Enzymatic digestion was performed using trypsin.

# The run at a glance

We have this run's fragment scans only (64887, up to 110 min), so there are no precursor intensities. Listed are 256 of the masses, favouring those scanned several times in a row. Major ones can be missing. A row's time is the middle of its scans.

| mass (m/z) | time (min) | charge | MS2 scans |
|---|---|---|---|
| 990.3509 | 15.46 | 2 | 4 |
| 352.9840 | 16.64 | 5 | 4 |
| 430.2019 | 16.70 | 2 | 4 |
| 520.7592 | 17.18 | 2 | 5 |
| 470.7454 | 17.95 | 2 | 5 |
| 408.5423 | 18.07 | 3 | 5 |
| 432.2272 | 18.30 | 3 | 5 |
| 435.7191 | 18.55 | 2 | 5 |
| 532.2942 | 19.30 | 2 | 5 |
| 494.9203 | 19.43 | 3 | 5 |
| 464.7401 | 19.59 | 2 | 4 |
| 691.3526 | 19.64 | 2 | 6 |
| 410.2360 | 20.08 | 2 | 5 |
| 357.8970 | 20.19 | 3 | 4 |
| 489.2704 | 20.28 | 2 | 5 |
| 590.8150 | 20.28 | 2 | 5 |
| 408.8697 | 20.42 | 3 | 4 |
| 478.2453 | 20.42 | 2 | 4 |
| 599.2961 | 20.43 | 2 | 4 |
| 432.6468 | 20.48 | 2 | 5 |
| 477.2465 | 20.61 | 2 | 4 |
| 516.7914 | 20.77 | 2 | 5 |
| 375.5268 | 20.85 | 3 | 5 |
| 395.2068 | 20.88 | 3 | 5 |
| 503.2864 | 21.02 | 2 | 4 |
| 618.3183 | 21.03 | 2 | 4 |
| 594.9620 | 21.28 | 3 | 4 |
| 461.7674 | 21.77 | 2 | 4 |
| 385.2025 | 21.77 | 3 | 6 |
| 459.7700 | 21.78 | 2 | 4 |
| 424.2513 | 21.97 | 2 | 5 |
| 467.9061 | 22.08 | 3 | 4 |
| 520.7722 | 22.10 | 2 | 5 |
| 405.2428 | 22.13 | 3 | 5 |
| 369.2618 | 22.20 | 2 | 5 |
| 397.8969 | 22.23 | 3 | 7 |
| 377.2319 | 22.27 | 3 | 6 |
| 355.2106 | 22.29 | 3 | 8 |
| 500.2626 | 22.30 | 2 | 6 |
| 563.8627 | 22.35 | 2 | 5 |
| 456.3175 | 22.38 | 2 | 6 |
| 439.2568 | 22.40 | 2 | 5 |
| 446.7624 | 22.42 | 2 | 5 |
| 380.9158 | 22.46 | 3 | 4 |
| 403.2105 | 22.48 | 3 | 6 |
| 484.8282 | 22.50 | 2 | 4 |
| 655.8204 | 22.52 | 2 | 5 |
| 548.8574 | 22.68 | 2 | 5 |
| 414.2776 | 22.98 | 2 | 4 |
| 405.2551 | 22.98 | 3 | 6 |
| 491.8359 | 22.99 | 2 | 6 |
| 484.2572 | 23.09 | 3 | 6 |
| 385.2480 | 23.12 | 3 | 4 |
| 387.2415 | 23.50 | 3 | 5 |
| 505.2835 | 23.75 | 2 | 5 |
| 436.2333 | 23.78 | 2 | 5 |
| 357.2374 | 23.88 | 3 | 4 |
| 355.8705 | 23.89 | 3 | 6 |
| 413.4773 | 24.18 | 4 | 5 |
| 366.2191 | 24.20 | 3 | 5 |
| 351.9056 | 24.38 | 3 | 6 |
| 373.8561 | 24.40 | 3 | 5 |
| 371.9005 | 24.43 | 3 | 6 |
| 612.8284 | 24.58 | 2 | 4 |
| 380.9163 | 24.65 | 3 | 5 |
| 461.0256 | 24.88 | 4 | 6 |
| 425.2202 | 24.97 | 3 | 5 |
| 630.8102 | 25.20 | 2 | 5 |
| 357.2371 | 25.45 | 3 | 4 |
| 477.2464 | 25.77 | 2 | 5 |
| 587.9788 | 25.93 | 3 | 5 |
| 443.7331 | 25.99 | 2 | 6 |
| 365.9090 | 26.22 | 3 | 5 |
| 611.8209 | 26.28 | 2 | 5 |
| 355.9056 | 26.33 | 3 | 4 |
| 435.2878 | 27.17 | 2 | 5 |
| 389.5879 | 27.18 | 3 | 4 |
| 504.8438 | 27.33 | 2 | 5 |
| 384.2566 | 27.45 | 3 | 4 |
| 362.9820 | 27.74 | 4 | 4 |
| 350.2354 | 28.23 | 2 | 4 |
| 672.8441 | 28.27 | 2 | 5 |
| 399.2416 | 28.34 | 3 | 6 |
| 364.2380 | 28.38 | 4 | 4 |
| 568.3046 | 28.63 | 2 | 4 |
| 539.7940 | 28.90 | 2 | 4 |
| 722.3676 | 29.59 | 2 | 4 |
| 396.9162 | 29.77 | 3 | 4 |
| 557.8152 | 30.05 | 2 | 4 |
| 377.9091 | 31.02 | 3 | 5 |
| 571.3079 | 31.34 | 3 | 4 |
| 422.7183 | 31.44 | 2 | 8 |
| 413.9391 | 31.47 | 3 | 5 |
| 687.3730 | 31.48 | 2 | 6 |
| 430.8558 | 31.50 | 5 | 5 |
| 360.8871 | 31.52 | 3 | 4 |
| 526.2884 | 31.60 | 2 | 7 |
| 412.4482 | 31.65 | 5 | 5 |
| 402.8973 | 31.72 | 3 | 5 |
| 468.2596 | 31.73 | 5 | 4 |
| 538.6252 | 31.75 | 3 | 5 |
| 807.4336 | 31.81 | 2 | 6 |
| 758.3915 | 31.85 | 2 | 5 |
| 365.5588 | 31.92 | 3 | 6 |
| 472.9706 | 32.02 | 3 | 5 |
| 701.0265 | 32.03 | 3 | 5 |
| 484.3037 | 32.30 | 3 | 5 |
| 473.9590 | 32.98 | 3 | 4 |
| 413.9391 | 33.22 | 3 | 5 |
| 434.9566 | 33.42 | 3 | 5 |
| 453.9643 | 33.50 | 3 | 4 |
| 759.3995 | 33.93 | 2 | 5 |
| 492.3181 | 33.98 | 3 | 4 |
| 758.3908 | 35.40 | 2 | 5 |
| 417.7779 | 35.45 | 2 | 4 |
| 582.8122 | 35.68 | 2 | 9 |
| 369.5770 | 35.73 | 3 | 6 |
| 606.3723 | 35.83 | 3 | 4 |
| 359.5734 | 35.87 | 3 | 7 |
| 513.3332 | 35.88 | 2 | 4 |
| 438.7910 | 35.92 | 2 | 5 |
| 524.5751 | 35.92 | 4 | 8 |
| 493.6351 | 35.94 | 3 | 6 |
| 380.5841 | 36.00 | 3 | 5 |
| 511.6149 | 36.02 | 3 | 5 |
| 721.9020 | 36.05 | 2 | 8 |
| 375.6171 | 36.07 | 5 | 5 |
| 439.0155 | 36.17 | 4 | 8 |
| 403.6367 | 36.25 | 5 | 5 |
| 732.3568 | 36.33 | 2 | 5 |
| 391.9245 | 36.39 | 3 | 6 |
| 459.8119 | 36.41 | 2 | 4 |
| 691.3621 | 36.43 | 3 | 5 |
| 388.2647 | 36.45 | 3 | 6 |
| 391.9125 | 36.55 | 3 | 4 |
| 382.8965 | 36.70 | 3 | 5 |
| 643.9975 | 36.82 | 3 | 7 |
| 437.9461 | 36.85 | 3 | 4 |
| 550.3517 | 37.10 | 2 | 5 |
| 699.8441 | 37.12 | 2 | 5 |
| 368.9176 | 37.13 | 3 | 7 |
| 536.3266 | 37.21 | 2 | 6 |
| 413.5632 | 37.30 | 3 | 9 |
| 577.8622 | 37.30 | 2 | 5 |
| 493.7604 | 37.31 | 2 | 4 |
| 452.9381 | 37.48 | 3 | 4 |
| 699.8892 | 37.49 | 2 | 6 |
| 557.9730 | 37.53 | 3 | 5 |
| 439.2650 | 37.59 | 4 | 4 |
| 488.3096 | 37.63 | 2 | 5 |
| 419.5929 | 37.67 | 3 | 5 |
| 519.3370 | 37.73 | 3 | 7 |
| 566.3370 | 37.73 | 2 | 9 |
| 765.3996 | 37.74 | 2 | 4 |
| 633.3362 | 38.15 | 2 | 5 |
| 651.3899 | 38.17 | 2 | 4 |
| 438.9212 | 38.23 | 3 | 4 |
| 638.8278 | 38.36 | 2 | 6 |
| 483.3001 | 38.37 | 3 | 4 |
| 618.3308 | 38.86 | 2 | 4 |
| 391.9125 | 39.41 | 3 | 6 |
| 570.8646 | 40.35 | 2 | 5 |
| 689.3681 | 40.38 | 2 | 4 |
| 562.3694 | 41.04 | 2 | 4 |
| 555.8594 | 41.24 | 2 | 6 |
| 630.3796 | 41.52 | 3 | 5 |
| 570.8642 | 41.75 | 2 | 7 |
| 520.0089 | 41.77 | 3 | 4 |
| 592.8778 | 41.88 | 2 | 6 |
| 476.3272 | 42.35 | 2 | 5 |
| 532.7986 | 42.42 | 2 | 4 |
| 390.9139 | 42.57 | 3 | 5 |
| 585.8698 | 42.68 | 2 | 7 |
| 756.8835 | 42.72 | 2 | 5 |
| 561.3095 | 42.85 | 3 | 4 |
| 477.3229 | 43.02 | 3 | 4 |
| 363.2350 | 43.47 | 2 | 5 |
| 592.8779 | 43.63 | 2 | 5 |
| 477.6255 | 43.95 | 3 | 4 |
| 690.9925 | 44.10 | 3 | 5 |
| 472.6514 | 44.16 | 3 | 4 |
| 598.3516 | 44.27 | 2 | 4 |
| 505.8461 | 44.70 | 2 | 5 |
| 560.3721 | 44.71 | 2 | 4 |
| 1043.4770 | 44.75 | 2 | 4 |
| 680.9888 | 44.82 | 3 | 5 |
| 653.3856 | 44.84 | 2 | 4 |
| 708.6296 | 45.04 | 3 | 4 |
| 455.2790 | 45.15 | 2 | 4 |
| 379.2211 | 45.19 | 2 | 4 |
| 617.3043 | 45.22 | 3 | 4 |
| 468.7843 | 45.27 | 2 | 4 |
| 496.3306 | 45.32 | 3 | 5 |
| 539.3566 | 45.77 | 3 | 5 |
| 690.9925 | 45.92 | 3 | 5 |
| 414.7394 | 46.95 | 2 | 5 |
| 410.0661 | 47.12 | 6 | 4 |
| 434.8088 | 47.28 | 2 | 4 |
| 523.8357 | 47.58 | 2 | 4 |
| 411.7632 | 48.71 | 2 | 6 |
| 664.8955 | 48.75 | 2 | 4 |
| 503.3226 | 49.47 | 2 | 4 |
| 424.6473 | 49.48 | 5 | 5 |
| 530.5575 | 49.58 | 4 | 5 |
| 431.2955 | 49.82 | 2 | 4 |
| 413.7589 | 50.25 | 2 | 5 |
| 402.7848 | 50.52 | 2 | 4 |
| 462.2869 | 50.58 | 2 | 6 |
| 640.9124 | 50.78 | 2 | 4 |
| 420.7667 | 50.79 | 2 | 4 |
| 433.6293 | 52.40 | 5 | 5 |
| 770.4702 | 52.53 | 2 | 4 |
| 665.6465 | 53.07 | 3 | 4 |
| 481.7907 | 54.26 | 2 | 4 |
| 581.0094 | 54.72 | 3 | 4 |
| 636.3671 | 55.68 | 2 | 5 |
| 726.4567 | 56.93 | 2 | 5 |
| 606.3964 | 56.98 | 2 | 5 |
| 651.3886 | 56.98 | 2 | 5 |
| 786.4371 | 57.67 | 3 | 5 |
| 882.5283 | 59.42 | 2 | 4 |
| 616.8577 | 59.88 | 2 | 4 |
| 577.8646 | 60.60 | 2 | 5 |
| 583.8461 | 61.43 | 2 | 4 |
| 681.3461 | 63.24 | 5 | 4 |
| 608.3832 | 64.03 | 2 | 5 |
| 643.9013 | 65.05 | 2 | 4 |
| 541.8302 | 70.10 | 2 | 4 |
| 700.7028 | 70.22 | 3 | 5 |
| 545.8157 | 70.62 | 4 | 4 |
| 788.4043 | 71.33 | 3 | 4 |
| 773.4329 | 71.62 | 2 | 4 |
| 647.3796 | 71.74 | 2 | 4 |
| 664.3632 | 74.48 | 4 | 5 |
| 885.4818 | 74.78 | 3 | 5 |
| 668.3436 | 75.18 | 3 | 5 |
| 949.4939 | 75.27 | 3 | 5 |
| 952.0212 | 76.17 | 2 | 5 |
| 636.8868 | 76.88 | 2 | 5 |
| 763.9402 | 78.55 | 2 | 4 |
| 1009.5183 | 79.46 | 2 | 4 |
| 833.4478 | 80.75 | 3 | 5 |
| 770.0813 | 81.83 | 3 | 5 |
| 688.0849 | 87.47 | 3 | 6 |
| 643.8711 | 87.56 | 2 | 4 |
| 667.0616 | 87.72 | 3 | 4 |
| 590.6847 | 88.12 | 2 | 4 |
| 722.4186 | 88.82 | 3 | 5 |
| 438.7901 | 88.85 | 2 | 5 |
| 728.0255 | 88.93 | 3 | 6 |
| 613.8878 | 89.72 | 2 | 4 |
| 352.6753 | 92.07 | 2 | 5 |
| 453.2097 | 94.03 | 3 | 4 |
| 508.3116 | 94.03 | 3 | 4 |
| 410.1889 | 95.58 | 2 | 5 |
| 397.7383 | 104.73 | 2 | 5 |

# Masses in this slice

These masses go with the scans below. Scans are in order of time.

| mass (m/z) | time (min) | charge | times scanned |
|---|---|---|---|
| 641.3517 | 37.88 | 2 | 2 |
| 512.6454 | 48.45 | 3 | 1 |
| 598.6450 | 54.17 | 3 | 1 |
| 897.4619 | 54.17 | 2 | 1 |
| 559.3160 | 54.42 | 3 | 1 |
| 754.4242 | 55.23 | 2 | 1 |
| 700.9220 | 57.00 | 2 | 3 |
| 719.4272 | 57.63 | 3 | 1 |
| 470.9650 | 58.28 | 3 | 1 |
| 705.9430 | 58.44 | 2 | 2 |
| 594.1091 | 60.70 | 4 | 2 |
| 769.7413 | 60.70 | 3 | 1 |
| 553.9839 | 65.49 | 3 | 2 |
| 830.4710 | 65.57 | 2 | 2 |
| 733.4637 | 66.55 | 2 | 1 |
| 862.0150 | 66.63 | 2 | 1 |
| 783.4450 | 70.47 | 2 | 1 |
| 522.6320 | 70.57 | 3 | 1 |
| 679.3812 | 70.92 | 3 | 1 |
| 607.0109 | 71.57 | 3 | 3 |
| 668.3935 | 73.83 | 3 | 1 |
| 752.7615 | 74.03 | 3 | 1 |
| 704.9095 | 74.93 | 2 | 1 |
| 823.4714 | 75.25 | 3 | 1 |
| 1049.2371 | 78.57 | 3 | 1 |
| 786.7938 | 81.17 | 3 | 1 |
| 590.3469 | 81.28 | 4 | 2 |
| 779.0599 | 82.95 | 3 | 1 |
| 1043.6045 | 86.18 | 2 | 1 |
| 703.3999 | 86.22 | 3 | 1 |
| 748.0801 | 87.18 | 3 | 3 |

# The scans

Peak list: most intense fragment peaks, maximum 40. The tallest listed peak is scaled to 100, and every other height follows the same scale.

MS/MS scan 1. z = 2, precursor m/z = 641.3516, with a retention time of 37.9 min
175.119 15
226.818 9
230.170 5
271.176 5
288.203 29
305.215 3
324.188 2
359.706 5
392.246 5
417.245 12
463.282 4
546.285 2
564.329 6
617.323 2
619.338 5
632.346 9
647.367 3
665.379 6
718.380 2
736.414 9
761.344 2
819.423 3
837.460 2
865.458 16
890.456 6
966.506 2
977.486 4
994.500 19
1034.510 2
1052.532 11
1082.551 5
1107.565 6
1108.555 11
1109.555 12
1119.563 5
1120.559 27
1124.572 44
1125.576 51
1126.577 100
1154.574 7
What each peak is: 175.119 y1 +R; 288.203 y2 +L; 417.245 y3 +E; 546.285 y4 +E; 617.323 y5 +A; 819.423 y7 +TT; 890.456 y8 +A; 392.246 b1 +(tmtpro)-S; 463.282 b2 +A; 564.329 b3 +T; 665.379 b4 +T; 736.414 b5 +A; 865.458 b6 +E; 994.500 b7 +E; 271.176 y2-NH3; 647.367 b4-H2O; 837.460 a6; 966.506 a7; 632.346 p-H2O++; 305.215 whole tag
Best candidate: (tmtpro)-SATTAEELR - near certain, 99%

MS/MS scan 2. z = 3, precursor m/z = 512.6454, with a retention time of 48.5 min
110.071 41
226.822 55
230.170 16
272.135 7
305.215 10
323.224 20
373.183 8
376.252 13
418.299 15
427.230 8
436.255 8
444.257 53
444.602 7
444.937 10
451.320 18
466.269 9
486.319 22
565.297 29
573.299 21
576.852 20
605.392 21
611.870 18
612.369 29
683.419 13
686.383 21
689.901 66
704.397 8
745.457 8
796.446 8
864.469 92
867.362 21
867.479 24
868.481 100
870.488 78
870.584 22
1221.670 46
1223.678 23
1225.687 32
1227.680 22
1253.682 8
What each peak is: 451.320 y1 +K(tmtpro); 605.392 y3 +PG; 486.319 y6++ +PIR; 436.255 b1 +(tmtpro)-M; 565.297 b2 +E; 466.269 b5++ +PIR; 305.215 whole tag
Best candidate: (tmtpro)-MEPIRPGK(tmtpro) - very likely, 90%

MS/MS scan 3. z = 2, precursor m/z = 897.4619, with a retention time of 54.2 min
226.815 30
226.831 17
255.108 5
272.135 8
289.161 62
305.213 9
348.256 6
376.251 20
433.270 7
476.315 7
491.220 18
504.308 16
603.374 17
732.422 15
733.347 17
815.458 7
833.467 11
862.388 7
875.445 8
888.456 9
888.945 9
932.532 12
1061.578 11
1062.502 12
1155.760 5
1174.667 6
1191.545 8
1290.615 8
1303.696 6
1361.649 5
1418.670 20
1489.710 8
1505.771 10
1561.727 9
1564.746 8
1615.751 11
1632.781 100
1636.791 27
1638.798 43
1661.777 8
What each peak is: 289.161 y2 +NR; 491.220 y4 +SD; 733.347 y6 +LE; 862.388 y7 +E; 1062.502 y9 +TV; 1191.545 y10 +E; 1290.615 y11 +V; 1361.649 y12 +A; 1418.670 y13 +G; 376.251 b1 +(tmtpro)-A; 433.270 b2 +G; 504.308 b3 +A; 603.374 b4 +V; 732.422 b5 +E; 833.467 b6 +T; 932.532 b7 +V; 1061.578 b8 +E; 1174.667 b9 +L; 1303.696 b10 +E; 1505.771 b12 +SD; 272.135 y2-NH3; 815.458 b6-H2O; 348.256 a1; 476.315 a3; 888.456 p-H2O++; 888.945 p-NH3++; 305.213 whole tag
Best candidate: (tmtpro)-AGAVETVELESDNR - near certain, 99%

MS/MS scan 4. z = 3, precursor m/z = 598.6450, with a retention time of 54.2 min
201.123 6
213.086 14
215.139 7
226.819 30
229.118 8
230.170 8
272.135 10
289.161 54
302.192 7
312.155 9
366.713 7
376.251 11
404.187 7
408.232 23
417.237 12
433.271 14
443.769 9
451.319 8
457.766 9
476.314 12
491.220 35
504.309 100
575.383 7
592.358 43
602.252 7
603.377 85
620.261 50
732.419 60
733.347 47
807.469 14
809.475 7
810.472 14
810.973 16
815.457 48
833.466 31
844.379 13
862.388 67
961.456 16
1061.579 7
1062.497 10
Same neutral mass as scan 3, in a different charge state and at about the same time. Shared peaks include scan 3's b5, b6, b8, y2, y4, y6, y7 and y9.
What each peak is: 289.161 y2 +NR; 404.187 y3 +D; 491.220 y4 +S; 620.261 y5 +E; 733.347 y6 +L; 862.388 y7 +E; 961.456 y8 +V; 1062.497 y9 +T; 376.251 b1 +(tmtpro)-A; 433.271 b2 +G; 504.309 b3 +A; 603.377 b4 +V; 732.419 b5 +E; 833.466 b6 +T; 1061.579 b8 +VE; 272.135 y2-NH3; 602.252 y5-H2O; 844.379 y7-H2O; 815.457 b6-H2O; 476.314 a3; 575.383 a4; 201.123 TV internal; 229.118 VE internal
Best candidate: (tmtpro)-AGAVETVELESDNR - near certain, 99%

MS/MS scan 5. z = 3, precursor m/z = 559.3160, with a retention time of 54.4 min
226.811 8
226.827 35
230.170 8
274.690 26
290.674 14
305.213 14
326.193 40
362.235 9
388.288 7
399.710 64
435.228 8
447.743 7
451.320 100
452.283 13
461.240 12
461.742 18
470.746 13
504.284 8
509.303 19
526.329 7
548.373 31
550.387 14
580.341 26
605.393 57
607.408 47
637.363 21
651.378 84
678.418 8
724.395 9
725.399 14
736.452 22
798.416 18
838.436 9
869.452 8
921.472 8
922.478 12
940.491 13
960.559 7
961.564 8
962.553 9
What each peak is: 451.320 y1 +K(tmtpro); 550.387 y2 +V; 607.408 y3 +G; 736.452 y4 +E; 452.283 b1 +(tmtpro)-F; 580.341 b2 +Q; 651.378 b3 +A; 798.416 b4 +M(ox); 869.452 b5 +A; 940.491 b6 +A; 961.564 y7-CH4SO; 504.284 y7-H2O++; 922.478 b6-H2O; 305.213 whole tag
Best candidate: (tmtpro)-FQAM(ox)AAEGVK(tmtpro) - near certain, 99%

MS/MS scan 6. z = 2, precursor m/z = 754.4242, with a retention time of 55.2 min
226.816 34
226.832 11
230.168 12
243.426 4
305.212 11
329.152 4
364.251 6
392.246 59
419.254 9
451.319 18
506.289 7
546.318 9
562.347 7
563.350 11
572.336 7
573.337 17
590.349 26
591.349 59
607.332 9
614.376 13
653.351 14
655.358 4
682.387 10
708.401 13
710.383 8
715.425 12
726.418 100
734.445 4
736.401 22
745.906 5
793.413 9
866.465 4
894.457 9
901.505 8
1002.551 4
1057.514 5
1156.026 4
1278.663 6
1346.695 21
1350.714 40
What each peak is: 451.319 y1 +K(tmtpro); 614.376 y2 +Y; 715.425 y3 +T; 901.505 y4 +W; 1002.551 y5 +T; 419.254 b1 +(tmtpro)-N; 506.289 b2 +S; 607.332 b3 +T; 793.413 b4 +W; 894.457 b5 +T; 1057.514 b6 +Y; 866.465 a5; 745.906 p-NH3++; 305.212 whole tag
Best candidate: (tmtpro)-NSTWTYK(tmtpro) - near certain, 99%

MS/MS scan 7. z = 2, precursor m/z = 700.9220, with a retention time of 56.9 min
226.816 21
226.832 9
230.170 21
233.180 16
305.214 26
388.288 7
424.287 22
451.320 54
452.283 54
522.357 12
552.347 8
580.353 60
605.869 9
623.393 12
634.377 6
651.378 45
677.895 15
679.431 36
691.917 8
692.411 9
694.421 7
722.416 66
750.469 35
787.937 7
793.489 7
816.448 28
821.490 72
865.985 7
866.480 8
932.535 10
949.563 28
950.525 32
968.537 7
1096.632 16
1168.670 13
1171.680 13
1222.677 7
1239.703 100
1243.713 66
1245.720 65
What each peak is: 451.320 y1 +K(tmtpro); 679.431 y3 +VE; 750.469 y4 +A; 949.563 y6 +QA; 452.283 b1 +(tmtpro)-F; 651.378 b3 +QA; 722.416 b4 +A; 821.490 b5 +V; 950.525 b6 +E; 424.287 a1; 552.347 a2; 694.421 a4; 793.489 a5; 691.917 p-H2O++; 692.411 p-NH3++; 305.214 whole tag
Best candidate: (tmtpro)-FQAAVEK(tmtpro) - near certain, 99%

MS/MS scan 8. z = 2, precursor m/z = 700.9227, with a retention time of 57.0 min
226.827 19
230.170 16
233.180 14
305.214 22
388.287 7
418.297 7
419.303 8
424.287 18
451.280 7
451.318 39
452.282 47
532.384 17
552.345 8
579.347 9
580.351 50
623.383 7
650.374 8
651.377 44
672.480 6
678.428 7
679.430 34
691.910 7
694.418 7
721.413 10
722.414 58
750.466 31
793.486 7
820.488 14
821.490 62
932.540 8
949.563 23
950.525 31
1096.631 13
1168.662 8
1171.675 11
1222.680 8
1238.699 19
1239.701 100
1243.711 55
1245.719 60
The same precursor as scan 7 and at about the same time. Shared peaks include that scan's b3, b4, b5, b6, y1, y3, y4 and y6.
What each peak is: 451.318 y1 +K(tmtpro); 679.430 y3 +VE; 750.466 y4 +A; 949.563 y6 +QA; 452.282 b1 +(tmtpro)-F; 651.377 b3 +QA; 722.414 b4 +A; 821.490 b5 +V; 950.525 b6 +E; 932.540 y6-NH3; 424.287 a1; 552.345 a2; 623.383 a3; 694.418 a4; 793.486 a5; 305.214 whole tag
Best candidate: (tmtpro)-FQAAVEK(tmtpro) - near certain, 99%

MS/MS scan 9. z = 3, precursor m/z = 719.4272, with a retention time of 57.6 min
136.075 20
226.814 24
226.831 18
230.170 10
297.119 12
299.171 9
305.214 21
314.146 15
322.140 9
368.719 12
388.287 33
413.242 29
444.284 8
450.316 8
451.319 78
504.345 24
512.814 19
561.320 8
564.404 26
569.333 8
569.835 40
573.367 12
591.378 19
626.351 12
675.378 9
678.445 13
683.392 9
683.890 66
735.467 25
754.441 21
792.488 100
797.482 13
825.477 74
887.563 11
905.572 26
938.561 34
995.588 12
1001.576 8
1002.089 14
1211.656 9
What each peak is: 451.319 y1 +K(tmtpro); 564.404 y2 +L; 678.445 y3 +N; 735.467 y4 +G; 792.488 y5 +G; 905.572 y6 +I; 504.345 b2 +K(tmtpro)A; 591.378 b3 +S; 754.441 b4 +Y; 825.477 b5 +A; 413.242 b5++; 938.561 b6 +I; 995.588 b7 +G; 626.351 b9++ +QQ; 573.367 b3-H2O; 368.719 b4-H2O++; 797.482 a5; 299.171 IGQ internal; 314.146 GQQ internal; 322.140 ASY internal; 136.075 Imm-Y; 305.214 whole tag
Best candidate: K(tmtpro)ASYAIGQQIGGNLK(tmtpro) - near certain, 98%

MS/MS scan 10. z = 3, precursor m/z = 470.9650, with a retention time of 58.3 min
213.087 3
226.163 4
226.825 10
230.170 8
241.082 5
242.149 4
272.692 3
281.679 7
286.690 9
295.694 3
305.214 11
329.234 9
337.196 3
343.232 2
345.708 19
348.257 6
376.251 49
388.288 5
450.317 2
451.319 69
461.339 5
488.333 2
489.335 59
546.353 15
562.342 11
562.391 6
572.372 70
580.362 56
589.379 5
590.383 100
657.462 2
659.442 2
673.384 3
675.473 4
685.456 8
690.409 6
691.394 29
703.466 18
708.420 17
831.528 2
What each peak is: 451.319 y1 +K(tmtpro); 226.163 y1++; 580.362 y2 +E; 708.420 y3 +Q; 376.251 b1 +(tmtpro)-A; 489.335 b2 +L; 590.383 b3 +T; 703.466 b4 +L; 831.528 b5 +Q; 281.679 y2-H2O++; 690.409 y3-H2O; 691.394 y3-NH3; 345.708 y3-H2O++; 572.372 b3-H2O; 685.456 b4-H2O; 348.257 a1; 461.339 a2; 562.391 a3; 675.473 a4; 242.149 LQ internal; 305.214 whole tag
Best candidate: (tmtpro)-ALTLQEK(tmtpro) - near certain, 99%

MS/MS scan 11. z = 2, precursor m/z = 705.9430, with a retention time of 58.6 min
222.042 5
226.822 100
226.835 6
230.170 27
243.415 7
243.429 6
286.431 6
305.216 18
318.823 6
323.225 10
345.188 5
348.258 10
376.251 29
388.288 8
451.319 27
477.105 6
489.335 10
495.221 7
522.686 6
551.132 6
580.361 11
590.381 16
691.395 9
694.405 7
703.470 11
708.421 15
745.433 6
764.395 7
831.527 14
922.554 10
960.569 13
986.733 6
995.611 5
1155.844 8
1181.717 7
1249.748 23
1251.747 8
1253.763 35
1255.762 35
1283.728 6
Same neutral mass as scan 10, at another charge and at about the same time. Shared peaks include scan 10's b1, b2, b3, b4, b5, y1, y2 and y3.
What each peak is: 451.319 y1 +K(tmtpro); 580.361 y2 +E; 708.421 y3 +Q; 922.554 y5 +TL; 376.251 b1 +(tmtpro)-A; 489.335 b2 +L; 590.381 b3 +T; 703.470 b4 +L; 831.527 b5 +Q; 960.569 b6 +E; 691.395 y3-NH3; 348.258 a1; 305.216 whole tag
Best candidate: (tmtpro)-ALTLQEK(tmtpro) - near certain, 99%

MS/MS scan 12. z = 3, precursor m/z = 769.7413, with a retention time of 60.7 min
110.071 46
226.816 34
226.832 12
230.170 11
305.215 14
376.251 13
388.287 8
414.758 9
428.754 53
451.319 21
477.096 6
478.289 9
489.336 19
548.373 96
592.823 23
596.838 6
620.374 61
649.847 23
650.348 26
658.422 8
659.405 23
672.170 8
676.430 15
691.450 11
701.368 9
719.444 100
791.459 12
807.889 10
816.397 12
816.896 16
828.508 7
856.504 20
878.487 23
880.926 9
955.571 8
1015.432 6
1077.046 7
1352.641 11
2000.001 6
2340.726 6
What each peak is: 451.319 y1 +K(tmtpro); 548.373 y2 +P; 676.430 y3 +Q; 791.459 y4 +D; 878.487 y5 +S; 1352.641 y10; 376.251 b1 +(tmtpro)-A; 489.336 b2 +L; 620.374 b3 +M; 719.444 b4 +V; 856.504 b5 +H; 428.754 b5++; 955.571 b6 +V; 478.289 b6++; 592.823 b9++ +GGD; 649.847 b10++ +N; 816.397 b13++ +MSD; 658.422 y3-H2O; 659.405 y3-NH3; 807.889 b13-NH3++; 691.450 a4; 828.508 a5; 110.071 Imm-H; 305.215 whole tag; 650.348 b10++ isotope; 816.896 b13++ isotope
Best candidate: (tmtpro)-ALMVHVGGDNMSDQPK(tmtpro) - near certain, 99%

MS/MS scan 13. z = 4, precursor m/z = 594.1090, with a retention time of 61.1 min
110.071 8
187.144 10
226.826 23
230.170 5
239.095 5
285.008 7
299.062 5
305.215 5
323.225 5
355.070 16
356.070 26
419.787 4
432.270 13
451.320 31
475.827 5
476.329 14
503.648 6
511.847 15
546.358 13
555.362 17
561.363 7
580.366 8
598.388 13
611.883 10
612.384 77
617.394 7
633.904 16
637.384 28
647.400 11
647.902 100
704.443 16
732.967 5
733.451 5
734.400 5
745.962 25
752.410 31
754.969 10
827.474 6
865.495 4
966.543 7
What each peak is: 451.320 y1 +K(tmtpro); 580.366 y2 +E; 637.384 y3 +G; 752.410 y4 +N(deam); 865.495 y5 +I; 966.543 y6 +T; 419.787 b2++ +(tmtpro)-K(tmtpro)T; 476.329 b3++ +I; 511.847 b4++ +A; 555.362 b5++ +S; 612.384 b6++ +N; 647.902 b7++ +A; 704.443 b8++ +I; 754.969 b9++ +T; 734.400 y4-H2O; 546.358 b5-H2O++; 745.962 b9-H2O++; 305.215 whole tag
Best candidate: (tmtpro)-K(tmtpro)TIASNAITIN(deam)GEK(tmtpro) - near certain, 99%

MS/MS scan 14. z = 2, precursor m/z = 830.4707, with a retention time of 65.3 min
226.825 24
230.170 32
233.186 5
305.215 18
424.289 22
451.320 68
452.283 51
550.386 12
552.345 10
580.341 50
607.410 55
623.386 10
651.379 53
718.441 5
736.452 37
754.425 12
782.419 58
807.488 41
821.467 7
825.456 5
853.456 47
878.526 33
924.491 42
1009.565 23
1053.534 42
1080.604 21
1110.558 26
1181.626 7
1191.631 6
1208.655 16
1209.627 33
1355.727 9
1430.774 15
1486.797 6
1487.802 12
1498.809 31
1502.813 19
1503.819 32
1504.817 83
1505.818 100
Compared with scan 5, the neutral mass is about 16.00 Da lighter. Recurring here: that scan's b1, b2, b3, y1, y2, y3 and y4. Moved by the same mass: scan 5's b4 to 782.419, b5 to 853.456, b6 to 924.491.
What each peak is: 451.320 y1 +K(tmtpro); 550.386 y2 +V; 607.410 y3 +G; 736.452 y4 +E; 807.488 y5 +A; 878.526 y6 +A; 1009.565 y7 +M; 1080.604 y8 +A; 1208.655 y9 +Q; 452.283 b1 +(tmtpro)-F; 580.341 b2 +Q; 651.379 b3 +A; 782.419 b4 +M; 853.456 b5 +A; 924.491 b6 +A; 1053.534 b7 +E; 1110.558 b8 +G; 1209.627 b9 +V; 718.441 y4-H2O; 424.289 a1; 552.345 a2; 623.386 a3; 754.425 a4; 825.456 a5; 1181.626 a9; 821.467 p-H2O++; 305.215 whole tag
Best candidate: (tmtpro)-FQAMAAEGVK(tmtpro) - near certain, 99%

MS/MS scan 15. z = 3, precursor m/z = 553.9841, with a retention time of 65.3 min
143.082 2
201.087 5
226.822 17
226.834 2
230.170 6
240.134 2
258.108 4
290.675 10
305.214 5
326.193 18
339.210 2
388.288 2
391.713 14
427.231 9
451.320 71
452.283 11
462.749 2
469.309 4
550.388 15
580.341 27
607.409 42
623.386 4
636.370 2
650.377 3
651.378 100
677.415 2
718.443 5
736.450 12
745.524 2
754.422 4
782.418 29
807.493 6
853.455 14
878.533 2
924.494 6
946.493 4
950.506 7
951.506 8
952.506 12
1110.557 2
Same neutral mass as scan 14, in a different charge state and at about the same time. Recurring here: that scan's b6, b8, y1, y2, y3, y4, y5 and y6.
What each peak is: 451.320 y1 +K(tmtpro); 550.388 y2 +V; 607.409 y3 +G; 736.450 y4 +E; 807.493 y5 +A; 878.533 y6 +A; 452.283 b1 +(tmtpro)-F; 580.341 b2 +Q; 651.378 b3 +A; 782.418 b4 +M; 853.455 b5 +A; 924.494 b6 +A; 1110.557 b8 +EG; 718.443 y4-H2O; 623.386 a3; 754.422 a4; 143.082 AA internal; 201.087 AE internal; 258.108 AEG internal; 305.214 whole tag
Best candidate: (tmtpro)-FQAMAAEGVK(tmtpro) - near certain, 99%

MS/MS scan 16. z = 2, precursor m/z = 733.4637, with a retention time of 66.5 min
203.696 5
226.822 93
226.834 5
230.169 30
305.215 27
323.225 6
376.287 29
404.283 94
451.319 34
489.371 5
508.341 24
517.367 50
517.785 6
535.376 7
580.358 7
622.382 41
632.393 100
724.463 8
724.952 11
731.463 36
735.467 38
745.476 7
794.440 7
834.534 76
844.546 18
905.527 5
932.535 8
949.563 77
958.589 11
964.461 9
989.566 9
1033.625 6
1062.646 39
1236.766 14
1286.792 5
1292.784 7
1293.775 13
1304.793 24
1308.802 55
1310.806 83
What each peak is: 451.319 y1 +K(tmtpro); 508.341 y2 +G; 622.382 y3 +N; 834.534 y5 +LV; 949.563 y6 +D; 1062.646 y7 +L; 404.283 b1 +(tmtpro)-V; 517.367 b2 +L; 632.393 b3 +D; 745.476 b4 +L; 844.546 b5 +V; 958.589 b6 +N; 932.535 y6-NH3; 376.287 a1; 489.371 a2; 724.463 p-H2O++; 724.952 p-NH3++; 305.215 whole tag
Best candidate: (tmtpro)-VLDLVNGK(tmtpro) - likely, 70%; (tmtpro)-VLLDVNGK(tmtpro) - long shot, 5%

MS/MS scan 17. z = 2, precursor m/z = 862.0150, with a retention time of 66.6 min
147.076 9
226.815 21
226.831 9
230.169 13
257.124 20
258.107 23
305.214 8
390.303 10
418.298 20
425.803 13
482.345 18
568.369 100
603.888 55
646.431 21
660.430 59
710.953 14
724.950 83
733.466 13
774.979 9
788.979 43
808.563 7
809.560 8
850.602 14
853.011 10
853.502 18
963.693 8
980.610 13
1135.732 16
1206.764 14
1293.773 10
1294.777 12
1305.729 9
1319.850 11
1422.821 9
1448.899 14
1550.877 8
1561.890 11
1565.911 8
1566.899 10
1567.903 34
What each peak is: 147.076 y1 +Q; 1305.729 y9; 418.298 b1 +(tmtpro)-I; 850.602 b2 +K(tmtpro); 1135.732 b5 +IGD; 568.369 b5++; 1206.764 b6 +A; 603.888 b6++; 1319.850 b7 +L; 660.430 b7++; 1448.899 b8 +E; 724.950 b8++; 788.979 b9++ +Q; 257.124 y2-H2O; 258.107 y2-NH3; 390.303 a1; 853.011 p-H2O++; 853.502 p-NH3++; 305.214 whole tag
Best candidate: (tmtpro)-IK(tmtpro)IGDALEQQ - near certain, 99%

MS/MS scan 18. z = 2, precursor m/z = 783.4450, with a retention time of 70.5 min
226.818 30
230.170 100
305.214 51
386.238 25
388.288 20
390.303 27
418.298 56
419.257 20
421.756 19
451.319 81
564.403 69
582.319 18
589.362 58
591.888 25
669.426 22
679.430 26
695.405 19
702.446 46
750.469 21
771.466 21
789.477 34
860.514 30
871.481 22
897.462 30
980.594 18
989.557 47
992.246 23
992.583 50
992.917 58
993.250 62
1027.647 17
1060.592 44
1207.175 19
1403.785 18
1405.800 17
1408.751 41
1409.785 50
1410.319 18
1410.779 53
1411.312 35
What each peak is: 451.319 y1 +K(tmtpro); 669.426 y3 +AF; 871.481 y5 +SD; 419.257 b1 +(tmtpro)-N; 582.319 b2 +Y; 695.405 b3 +L; 897.462 b5 +SD; 305.214 whole tag
Best candidate: (tmtpro)-NYLSDAFK(tmtpro) - very likely, 90%

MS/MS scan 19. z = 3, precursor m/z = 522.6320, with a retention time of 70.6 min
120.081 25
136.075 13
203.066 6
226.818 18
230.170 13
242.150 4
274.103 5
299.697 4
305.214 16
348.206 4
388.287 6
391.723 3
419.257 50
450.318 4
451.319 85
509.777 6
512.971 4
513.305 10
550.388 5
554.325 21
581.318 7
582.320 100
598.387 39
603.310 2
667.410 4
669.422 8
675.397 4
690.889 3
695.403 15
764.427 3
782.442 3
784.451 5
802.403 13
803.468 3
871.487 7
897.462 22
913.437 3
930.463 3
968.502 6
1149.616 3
The same neutral mass as scan 18, in a different charge state and at about the same time. The peaks in common include that scan's b1, b2, b3, b5, y1, y3 and y5.
What each peak is: 451.319 y1 +K(tmtpro); 598.387 y2 +F; 299.697 y2++; 669.422 y3 +A; 784.451 y4 +D; 871.487 y5 +S; 419.257 b1 +(tmtpro)-N; 582.320 b2 +Y; 695.403 b3 +L; 782.442 b4 +S; 897.462 b5 +D; 968.502 b6 +A; 764.427 b4-H2O; 554.325 a2; 667.410 a3; 203.066 SD internal; 274.103 SDA internal; 120.081 Imm-F; 136.075 Imm-Y; 305.214 whole tag
Best candidate: (tmtpro)-NYLSDAFK(tmtpro) - near certain, 99%

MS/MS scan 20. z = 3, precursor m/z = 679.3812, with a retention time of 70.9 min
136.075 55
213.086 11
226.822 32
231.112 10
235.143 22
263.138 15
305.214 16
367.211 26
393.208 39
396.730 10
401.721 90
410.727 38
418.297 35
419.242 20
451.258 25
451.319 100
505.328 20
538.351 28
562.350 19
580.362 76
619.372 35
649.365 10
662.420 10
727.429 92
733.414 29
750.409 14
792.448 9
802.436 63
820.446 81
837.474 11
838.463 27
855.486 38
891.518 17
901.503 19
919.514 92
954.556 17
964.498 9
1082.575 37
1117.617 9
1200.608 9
What each peak is: 451.319 y1 +K(tmtpro); 580.362 y2 +E; 727.429 y3 +F; 855.486 y4 +Q; 954.556 y5 +V; 1117.617 y6 +Y; 418.297 b1 +(tmtpro)-L; 505.328 b2 +S; 619.372 b3 +N; 733.414 b4 +N; 820.446 b5 +S; 919.514 b6 +V; 1082.575 b7 +Y; 562.350 y2-H2O; 837.474 y4-H2O; 838.463 y4-NH3; 419.242 y4-H2O++; 802.436 b5-H2O; 901.503 b6-H2O; 792.448 a5; 891.518 a6; 235.143 VY-CO internal; 263.138 VY internal; 136.075 Imm-Y; 305.214 whole tag
Best candidate: (tmtpro)-LSNNSVYVQFEK(tmtpro) - near certain, 99%

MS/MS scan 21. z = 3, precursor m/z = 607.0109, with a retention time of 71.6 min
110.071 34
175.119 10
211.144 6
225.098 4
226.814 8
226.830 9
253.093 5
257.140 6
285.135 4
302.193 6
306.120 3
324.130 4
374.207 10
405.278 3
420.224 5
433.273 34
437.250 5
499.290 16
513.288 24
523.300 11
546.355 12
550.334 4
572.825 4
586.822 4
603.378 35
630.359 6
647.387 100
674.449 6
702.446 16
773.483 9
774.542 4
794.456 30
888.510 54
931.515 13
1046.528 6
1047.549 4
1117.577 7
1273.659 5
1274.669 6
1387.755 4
What each peak is: 175.119 y1 +R; 437.250 y3 +YV; 550.334 y4 +L; 647.387 y5 +P; 794.456 y6 +F; 931.515 y7 +H; 1117.577 y9 +AD; 1273.659 y11 +GV; 433.273 b1 +(tmtpro)-Q; 546.355 b2 +I; 603.378 b3 +G; 702.446 b4 +V; 773.483 b5 +A; 888.510 b6 +D; 513.288 b7++ +H; 586.822 b8++ +F; 420.224 y3-NH3; 630.359 y5-NH3; 405.278 a1; 674.449 a4; 211.144 PL internal; 225.098 DH-CO internal; 253.093 DH internal; 257.140 HF-CO internal; 285.135 HF internal; 324.130 ADH internal; 374.207 PLY internal; 110.071 Imm-H; 1274.669 y11 isotope
Best candidate: (tmtpro)-QIGVADHFPLYVR - near certain, 99%

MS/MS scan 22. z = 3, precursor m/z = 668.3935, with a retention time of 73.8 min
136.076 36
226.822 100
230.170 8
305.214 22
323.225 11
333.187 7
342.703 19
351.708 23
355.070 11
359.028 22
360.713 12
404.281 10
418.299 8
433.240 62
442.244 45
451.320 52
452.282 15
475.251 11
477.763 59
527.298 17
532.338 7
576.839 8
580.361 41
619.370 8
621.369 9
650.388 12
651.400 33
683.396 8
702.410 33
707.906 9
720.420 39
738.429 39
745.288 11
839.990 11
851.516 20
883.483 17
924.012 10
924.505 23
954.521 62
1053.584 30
What each peak is: 451.320 y1 +K(tmtpro); 580.361 y2 +E; 651.400 y3 +A; 738.429 y4 +S; 851.516 y5 +L; 404.281 b1 +(tmtpro)-V; 532.338 b2 +Q; 619.370 b3 +S; 720.420 b4 +T; 883.483 b5 +Y; 954.521 b6 +A; 1053.584 b7 +V; 360.713 y4-H2O++; 702.410 b4-H2O; 433.240 YAVV internal; 136.076 Imm-Y; 305.214 whole tag
Best candidate: (tmtpro)-VQSTYAVVLSAEK(tmtpro) - near certain, 99%

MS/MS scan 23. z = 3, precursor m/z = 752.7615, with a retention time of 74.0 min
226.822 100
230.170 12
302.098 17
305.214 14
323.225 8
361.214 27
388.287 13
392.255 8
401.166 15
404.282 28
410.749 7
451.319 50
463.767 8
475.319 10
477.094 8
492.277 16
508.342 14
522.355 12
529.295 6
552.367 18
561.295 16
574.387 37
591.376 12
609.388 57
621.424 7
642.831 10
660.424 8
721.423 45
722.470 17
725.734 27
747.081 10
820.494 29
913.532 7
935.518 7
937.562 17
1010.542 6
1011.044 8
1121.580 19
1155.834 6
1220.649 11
What each peak is: 451.319 y1 +K(tmtpro); 552.367 y2 +T; 609.388 y3 +G; 722.470 y4 +L; 937.562 y6 +SQ; 475.319 b2 +(tmtpro)-GL; 574.387 b3 +V; 721.423 b4 +M(ox); 820.494 b5 +V; 935.518 b6 +N(deam); 1121.580 b8 +GE; 1220.649 b9 +V; 591.376 y3-H2O; 747.081 p-NH3+++; 302.098 N(deam)GE internal; 401.166 VN(deam)GE internal; 305.214 whole tag
Best candidate: (tmtpro)-GLVM(ox)VN(deam)GEVVSQLGTK(tmtpro) - near certain, 99%

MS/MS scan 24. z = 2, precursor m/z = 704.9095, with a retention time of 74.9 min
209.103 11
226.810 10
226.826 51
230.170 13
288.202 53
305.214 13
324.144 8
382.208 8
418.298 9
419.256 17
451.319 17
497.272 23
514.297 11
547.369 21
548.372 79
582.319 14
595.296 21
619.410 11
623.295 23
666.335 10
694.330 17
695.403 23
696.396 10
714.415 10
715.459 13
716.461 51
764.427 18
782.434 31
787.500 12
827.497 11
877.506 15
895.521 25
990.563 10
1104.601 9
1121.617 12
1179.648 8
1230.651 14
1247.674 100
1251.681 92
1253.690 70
What each peak is: 288.202 y2 +LR; 514.297 y4 +PE; 714.415 y6 +SL; 827.497 y7 +I; 990.563 y8 +Y; 419.256 b1 +(tmtpro)-N; 582.319 b2 +Y; 695.403 b3 +I; 782.434 b4 +S; 895.521 b5 +L; 1121.617 b7 +PE; 497.272 y4-NH3; 764.427 b4-H2O; 877.506 b5-H2O; 696.396 p-NH3++; 305.214 whole tag
Best candidate: (tmtpro)-NYISLPELR - near certain, 99%

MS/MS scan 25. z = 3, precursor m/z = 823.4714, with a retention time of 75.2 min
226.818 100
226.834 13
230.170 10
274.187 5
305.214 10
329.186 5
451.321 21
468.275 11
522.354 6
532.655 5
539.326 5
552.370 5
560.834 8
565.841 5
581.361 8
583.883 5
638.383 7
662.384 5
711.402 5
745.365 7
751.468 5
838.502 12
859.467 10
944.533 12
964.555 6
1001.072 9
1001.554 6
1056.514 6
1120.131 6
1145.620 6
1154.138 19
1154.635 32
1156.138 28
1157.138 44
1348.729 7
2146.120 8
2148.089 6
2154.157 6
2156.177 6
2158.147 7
What each peak is: 451.321 y1 +K(tmtpro); 522.354 y2 +A; 964.555 y6; 560.834 y7++ +R; 859.467 y13++; 944.533 y15++ +GL; 1001.072 y16++ +L; 468.275 b1 +(tmtpro)-Y; 581.361 b2 +L; 638.383 b3 +G; 751.468 b4 +L; 838.502 b5 +S; 1348.729 b10; 305.214 whole tag
Best candidate: (tmtpro)-YLGLSPNALDRAEIEAK(tmtpro) - near certain, 99%

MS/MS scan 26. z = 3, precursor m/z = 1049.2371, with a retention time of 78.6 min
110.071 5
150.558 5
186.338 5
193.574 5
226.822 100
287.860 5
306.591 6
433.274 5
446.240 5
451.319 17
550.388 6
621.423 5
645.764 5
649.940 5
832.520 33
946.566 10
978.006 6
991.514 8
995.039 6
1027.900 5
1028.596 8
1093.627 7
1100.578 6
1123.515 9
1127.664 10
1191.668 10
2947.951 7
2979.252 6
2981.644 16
What each peak is: 451.319 y1 +K(tmtpro); 550.388 y2 +V; 621.423 y3 +A; 832.520 y5 +PN; 946.566 y6 +N; 1093.627 y7 +F; 978.006 y15++; 433.274 b1 +(tmtpro)-Q; 1191.668 b9; 991.514 b16++; 1100.578 b18++ +AF; 1027.900 p-CH4SO+++; 110.071 Imm-H
Best candidate: (tmtpro)-QVGM(ox)ATLAVPIHNAEEAFNPNAVK(tmtpro) - very likely, 90%

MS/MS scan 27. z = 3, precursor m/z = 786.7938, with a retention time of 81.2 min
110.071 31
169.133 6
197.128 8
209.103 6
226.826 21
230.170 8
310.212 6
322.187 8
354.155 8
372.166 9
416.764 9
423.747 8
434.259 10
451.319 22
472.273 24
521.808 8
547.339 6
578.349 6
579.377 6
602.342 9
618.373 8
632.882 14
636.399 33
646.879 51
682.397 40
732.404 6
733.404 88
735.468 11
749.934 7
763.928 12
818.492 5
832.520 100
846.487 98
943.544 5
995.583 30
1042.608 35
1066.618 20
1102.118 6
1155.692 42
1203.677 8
What each peak is: 451.319 y1 +K(tmtpro); 579.377 y2 +Q; 636.399 y3 +G; 735.468 y4 +V; 832.520 y5 +P; 416.764 y5++; 995.583 y6 +Y; 1066.618 y7 +A; 1203.677 y8 +H; 602.342 y8++; 434.259 b1 +(tmtpro)-E; 547.339 b2 +L; 618.373 b3 +A; 733.404 b4 +D; 846.487 b5 +I; 943.544 b6 +P; 1042.608 b7 +V; 1155.692 b8 +L; 646.879 b9++ +H; 682.397 b10++ +A; 763.928 b11++ +Y; 818.492 a5; 169.133 PV-CO internal; 197.128 PV internal; 209.103 HA internal; 310.212 IPV internal; 322.187 LHA internal; 372.166 HAY internal; 110.071 Imm-H
Best candidate: (tmtpro)-ELADIPVLHAYPVGQK(tmtpro) - near certain, 99%

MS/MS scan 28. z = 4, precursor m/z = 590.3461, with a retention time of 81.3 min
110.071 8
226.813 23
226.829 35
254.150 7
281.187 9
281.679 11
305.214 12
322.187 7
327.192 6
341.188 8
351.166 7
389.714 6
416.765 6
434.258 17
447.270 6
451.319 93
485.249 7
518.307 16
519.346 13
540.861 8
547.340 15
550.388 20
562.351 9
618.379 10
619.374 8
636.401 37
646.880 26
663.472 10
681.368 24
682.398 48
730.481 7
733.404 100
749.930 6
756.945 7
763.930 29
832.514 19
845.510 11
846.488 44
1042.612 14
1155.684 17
The same neutral mass as scan 27, at another charge and at about the same time. Shared peaks include scan 27's b8, b9++, b10++, b11++, y1, y3, y5 and y5++.
What each peak is: 451.319 y1 +K(tmtpro); 636.401 y3 +GQ; 832.514 y5 +PV; 416.765 y5++; 756.945 y11++; 434.258 b1 +(tmtpro)-E; 547.340 b2 +L; 618.379 b3 +A; 733.404 b4 +D; 846.488 b5 +I; 1042.612 b7 +PV; 1155.684 b8 +L; 646.880 b9++ +H; 682.398 b10++ +A; 763.930 b11++ +Y; 562.351 y2-NH3; 281.679 y2-NH3++; 619.374 y3-NH3; 519.346 a2; 254.150 PVG internal; 322.187 LHA internal; 447.270 PVLH internal; 485.249 LHAY internal; 518.307 PVLHA internal; 681.368 PVLHAY internal; 110.071 Imm-H; 305.214 whole tag
Best candidate: (tmtpro)-ELADIPVLHAYPVGQK(tmtpro) - near certain, 99%

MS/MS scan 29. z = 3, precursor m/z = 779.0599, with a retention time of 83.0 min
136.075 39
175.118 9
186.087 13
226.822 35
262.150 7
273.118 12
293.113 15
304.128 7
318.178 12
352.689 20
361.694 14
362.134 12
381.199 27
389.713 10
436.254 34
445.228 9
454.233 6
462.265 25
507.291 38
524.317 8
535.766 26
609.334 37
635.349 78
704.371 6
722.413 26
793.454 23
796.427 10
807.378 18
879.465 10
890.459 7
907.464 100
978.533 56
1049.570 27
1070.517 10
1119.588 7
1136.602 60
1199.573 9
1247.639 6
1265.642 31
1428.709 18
What each peak is: 175.118 y1 +R; 262.150 y2 +S; 462.265 y4 +SL; 609.334 y5 +F; 722.413 y6 +L; 793.454 y7 +A; 978.533 y9 +AN; 1049.570 y10 +A; 1136.602 y11 +S; 1265.642 y12 +E; 1428.709 y13 +Y; 436.254 b1 +(tmtpro)-M; 507.291 b2 +A; 635.349 b3 +Q; 907.464 b6 +SGQ; 1070.517 b7 +Y; 1199.573 b8 +E; 1247.639 y12-H2O; 704.371 b4-H2O; 879.465 a6; 186.087 GQ internal; 273.118 QSG internal; 293.113 YE internal; 136.075 Imm-Y
Best candidate: (tmtpro)-MAQSGQYESAANALFSLSR - near certain, 99%

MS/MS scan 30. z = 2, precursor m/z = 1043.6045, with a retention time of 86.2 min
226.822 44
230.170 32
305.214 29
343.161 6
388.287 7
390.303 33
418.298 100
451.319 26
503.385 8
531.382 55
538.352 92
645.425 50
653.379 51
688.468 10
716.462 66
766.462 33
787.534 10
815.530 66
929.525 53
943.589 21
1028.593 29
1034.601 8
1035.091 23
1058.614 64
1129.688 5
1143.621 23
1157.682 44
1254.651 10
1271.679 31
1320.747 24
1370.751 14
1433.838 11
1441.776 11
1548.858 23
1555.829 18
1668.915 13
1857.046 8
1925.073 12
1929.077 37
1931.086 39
What each peak is: 451.319 y1 +K(tmtpro); 538.352 y2 +S; 653.379 y3 +D; 766.462 y4 +L; 929.525 y5 +Y; 1028.593 y6 +V; 1143.621 y7 +D; 1271.679 y8 +Q; 1370.751 y9 +V; 1441.776 y10 +A; 1555.829 y11 +N; 1668.915 y12 +I; 418.298 b1 +(tmtpro)-L; 531.382 b2 +I; 645.425 b3 +N; 716.462 b4 +A; 815.530 b5 +V; 943.589 b6 +Q; 1058.614 b7 +D; 1157.682 b8 +V; 1320.747 b9 +Y; 1433.838 b10 +L; 1548.858 b11 +D; 1254.651 y8-NH3; 390.303 a1; 503.385 a2; 688.468 a4; 787.534 a5; 1129.688 a8; 1034.601 p-H2O++; 1035.091 p-NH3++; 343.161 VQD internal; 305.214 whole tag
Best candidate: (tmtpro)-LINAVQDVYLDSK(tmtpro) - near certain, 99%

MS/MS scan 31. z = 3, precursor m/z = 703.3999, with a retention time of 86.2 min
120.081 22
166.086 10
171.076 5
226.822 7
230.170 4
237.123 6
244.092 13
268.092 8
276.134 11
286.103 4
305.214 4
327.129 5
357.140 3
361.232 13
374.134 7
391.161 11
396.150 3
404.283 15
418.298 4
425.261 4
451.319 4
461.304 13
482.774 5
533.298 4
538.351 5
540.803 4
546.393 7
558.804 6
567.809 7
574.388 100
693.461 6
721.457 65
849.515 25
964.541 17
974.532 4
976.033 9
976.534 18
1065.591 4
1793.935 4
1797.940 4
What each peak is: 451.319 y1 +K(tmtpro); 538.351 y2 +S; 418.298 b1 +(tmtpro)-L; 305.214 whole tag
Best candidate: (tmtpro)-LINAVQDVYLDSK(tmtpro), carrying a sodium ion in place of a proton (+21.982 Da) at an undetermined site - long shot, 30%

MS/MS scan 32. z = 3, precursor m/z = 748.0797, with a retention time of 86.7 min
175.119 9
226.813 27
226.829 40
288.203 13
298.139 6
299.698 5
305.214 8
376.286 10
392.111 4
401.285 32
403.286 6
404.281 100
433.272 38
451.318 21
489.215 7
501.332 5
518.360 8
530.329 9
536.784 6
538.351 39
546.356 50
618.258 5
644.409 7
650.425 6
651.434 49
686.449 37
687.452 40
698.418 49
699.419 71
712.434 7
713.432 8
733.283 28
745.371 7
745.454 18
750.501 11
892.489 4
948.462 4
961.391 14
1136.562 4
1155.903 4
What each peak is: 451.318 y1 +K(tmtpro); 538.351 y2 +S; 651.434 y3 +L; 750.501 y4 +V; 404.281 b1 +(tmtpro)-V; 501.332 b2 +P; 745.454 b4 +PF; 892.489 b5 +M(ox); 1136.562 b7 +ED; 376.286 a1; 392.111 M(ox)ED internal; 489.215 PPFM(ox) internal; 618.258 PPFM(ox)E internal; 733.283 PPFM(ox)ED internal; 305.214 whole tag
Best candidate: (tmtpro)-VPPFM(ox)EDLDQVLSK(tmtpro) - near certain, 99%

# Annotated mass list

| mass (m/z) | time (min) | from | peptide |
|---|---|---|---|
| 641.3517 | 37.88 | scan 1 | (tmtpro)-SATTAEELR |
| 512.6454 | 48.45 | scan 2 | (tmtpro)-MEPIRPGK(tmtpro) |
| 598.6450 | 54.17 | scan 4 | (tmtpro)-AGAVETVELESDNR |
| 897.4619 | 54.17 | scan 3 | (tmtpro)-AGAVETVELESDNR |
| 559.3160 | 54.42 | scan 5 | (tmtpro)-FQAM(ox)AAEGVK(tmtpro) |
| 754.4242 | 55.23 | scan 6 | (tmtpro)-NSTWTYK(tmtpro) |
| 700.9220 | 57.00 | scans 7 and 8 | (tmtpro)-FQAAVEK(tmtpro) |
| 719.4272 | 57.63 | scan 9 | K(tmtpro)ASYAIGQQIGGNLK(tmtpro) |
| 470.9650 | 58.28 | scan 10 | (tmtpro)-ALTLQEK(tmtpro) |
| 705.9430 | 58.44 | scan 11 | (tmtpro)-ALTLQEK(tmtpro) |
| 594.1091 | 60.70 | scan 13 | (tmtpro)-K(tmtpro)TIASNAITIN(deam)GEK(tmtpro) |
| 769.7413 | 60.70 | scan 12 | (tmtpro)-ALMVHVGGDNMSDQPK(tmtpro) |
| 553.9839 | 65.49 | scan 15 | (tmtpro)-FQAMAAEGVK(tmtpro) |
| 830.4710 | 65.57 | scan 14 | (tmtpro)-FQAMAAEGVK(tmtpro) |
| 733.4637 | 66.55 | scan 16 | (tmtpro)-VLDLVNGK(tmtpro) (uncertain) |
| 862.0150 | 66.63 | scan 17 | (tmtpro)-IK(tmtpro)IGDALEQQ |
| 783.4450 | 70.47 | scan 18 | (tmtpro)-NYLSDAFK(tmtpro) |
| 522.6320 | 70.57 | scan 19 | (tmtpro)-NYLSDAFK(tmtpro) |
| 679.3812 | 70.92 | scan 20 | (tmtpro)-LSNNSVYVQFEK(tmtpro) |
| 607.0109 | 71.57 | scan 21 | (tmtpro)-QIGVADHFPLYVR |
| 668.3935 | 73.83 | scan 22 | (tmtpro)-VQSTYAVVLSAEK(tmtpro) |
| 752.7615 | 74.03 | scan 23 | (tmtpro)-GLVM(ox)VN(deam)GEVVSQLGTK(tmtpro) |
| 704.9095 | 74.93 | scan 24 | (tmtpro)-NYISLPELR |
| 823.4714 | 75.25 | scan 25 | (tmtpro)-YLGLSPNALDRAEIEAK(tmtpro) |
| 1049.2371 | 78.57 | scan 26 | (tmtpro)-QVGM(ox)ATLAVPIHNAEEAFNPNAVK(tmtpro) |
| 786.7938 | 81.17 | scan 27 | (tmtpro)-ELADIPVLHAYPVGQK(tmtpro) |
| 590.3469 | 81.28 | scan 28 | (tmtpro)-ELADIPVLHAYPVGQK(tmtpro) |
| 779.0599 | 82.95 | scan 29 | (tmtpro)-MAQSGQYESAANALFSLSR |
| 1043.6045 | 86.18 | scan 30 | (tmtpro)-LINAVQDVYLDSK(tmtpro) |
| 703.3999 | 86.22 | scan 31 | (tmtpro)-LINAVQDVYLDSK(tmtpro) and a sodium ion in place of a proton (+21.982 Da), position not fixed by the fragments (only a guess) |
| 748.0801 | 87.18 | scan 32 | (tmtpro)-VPPFM(ox)EDLDQVLSK(tmtpro) |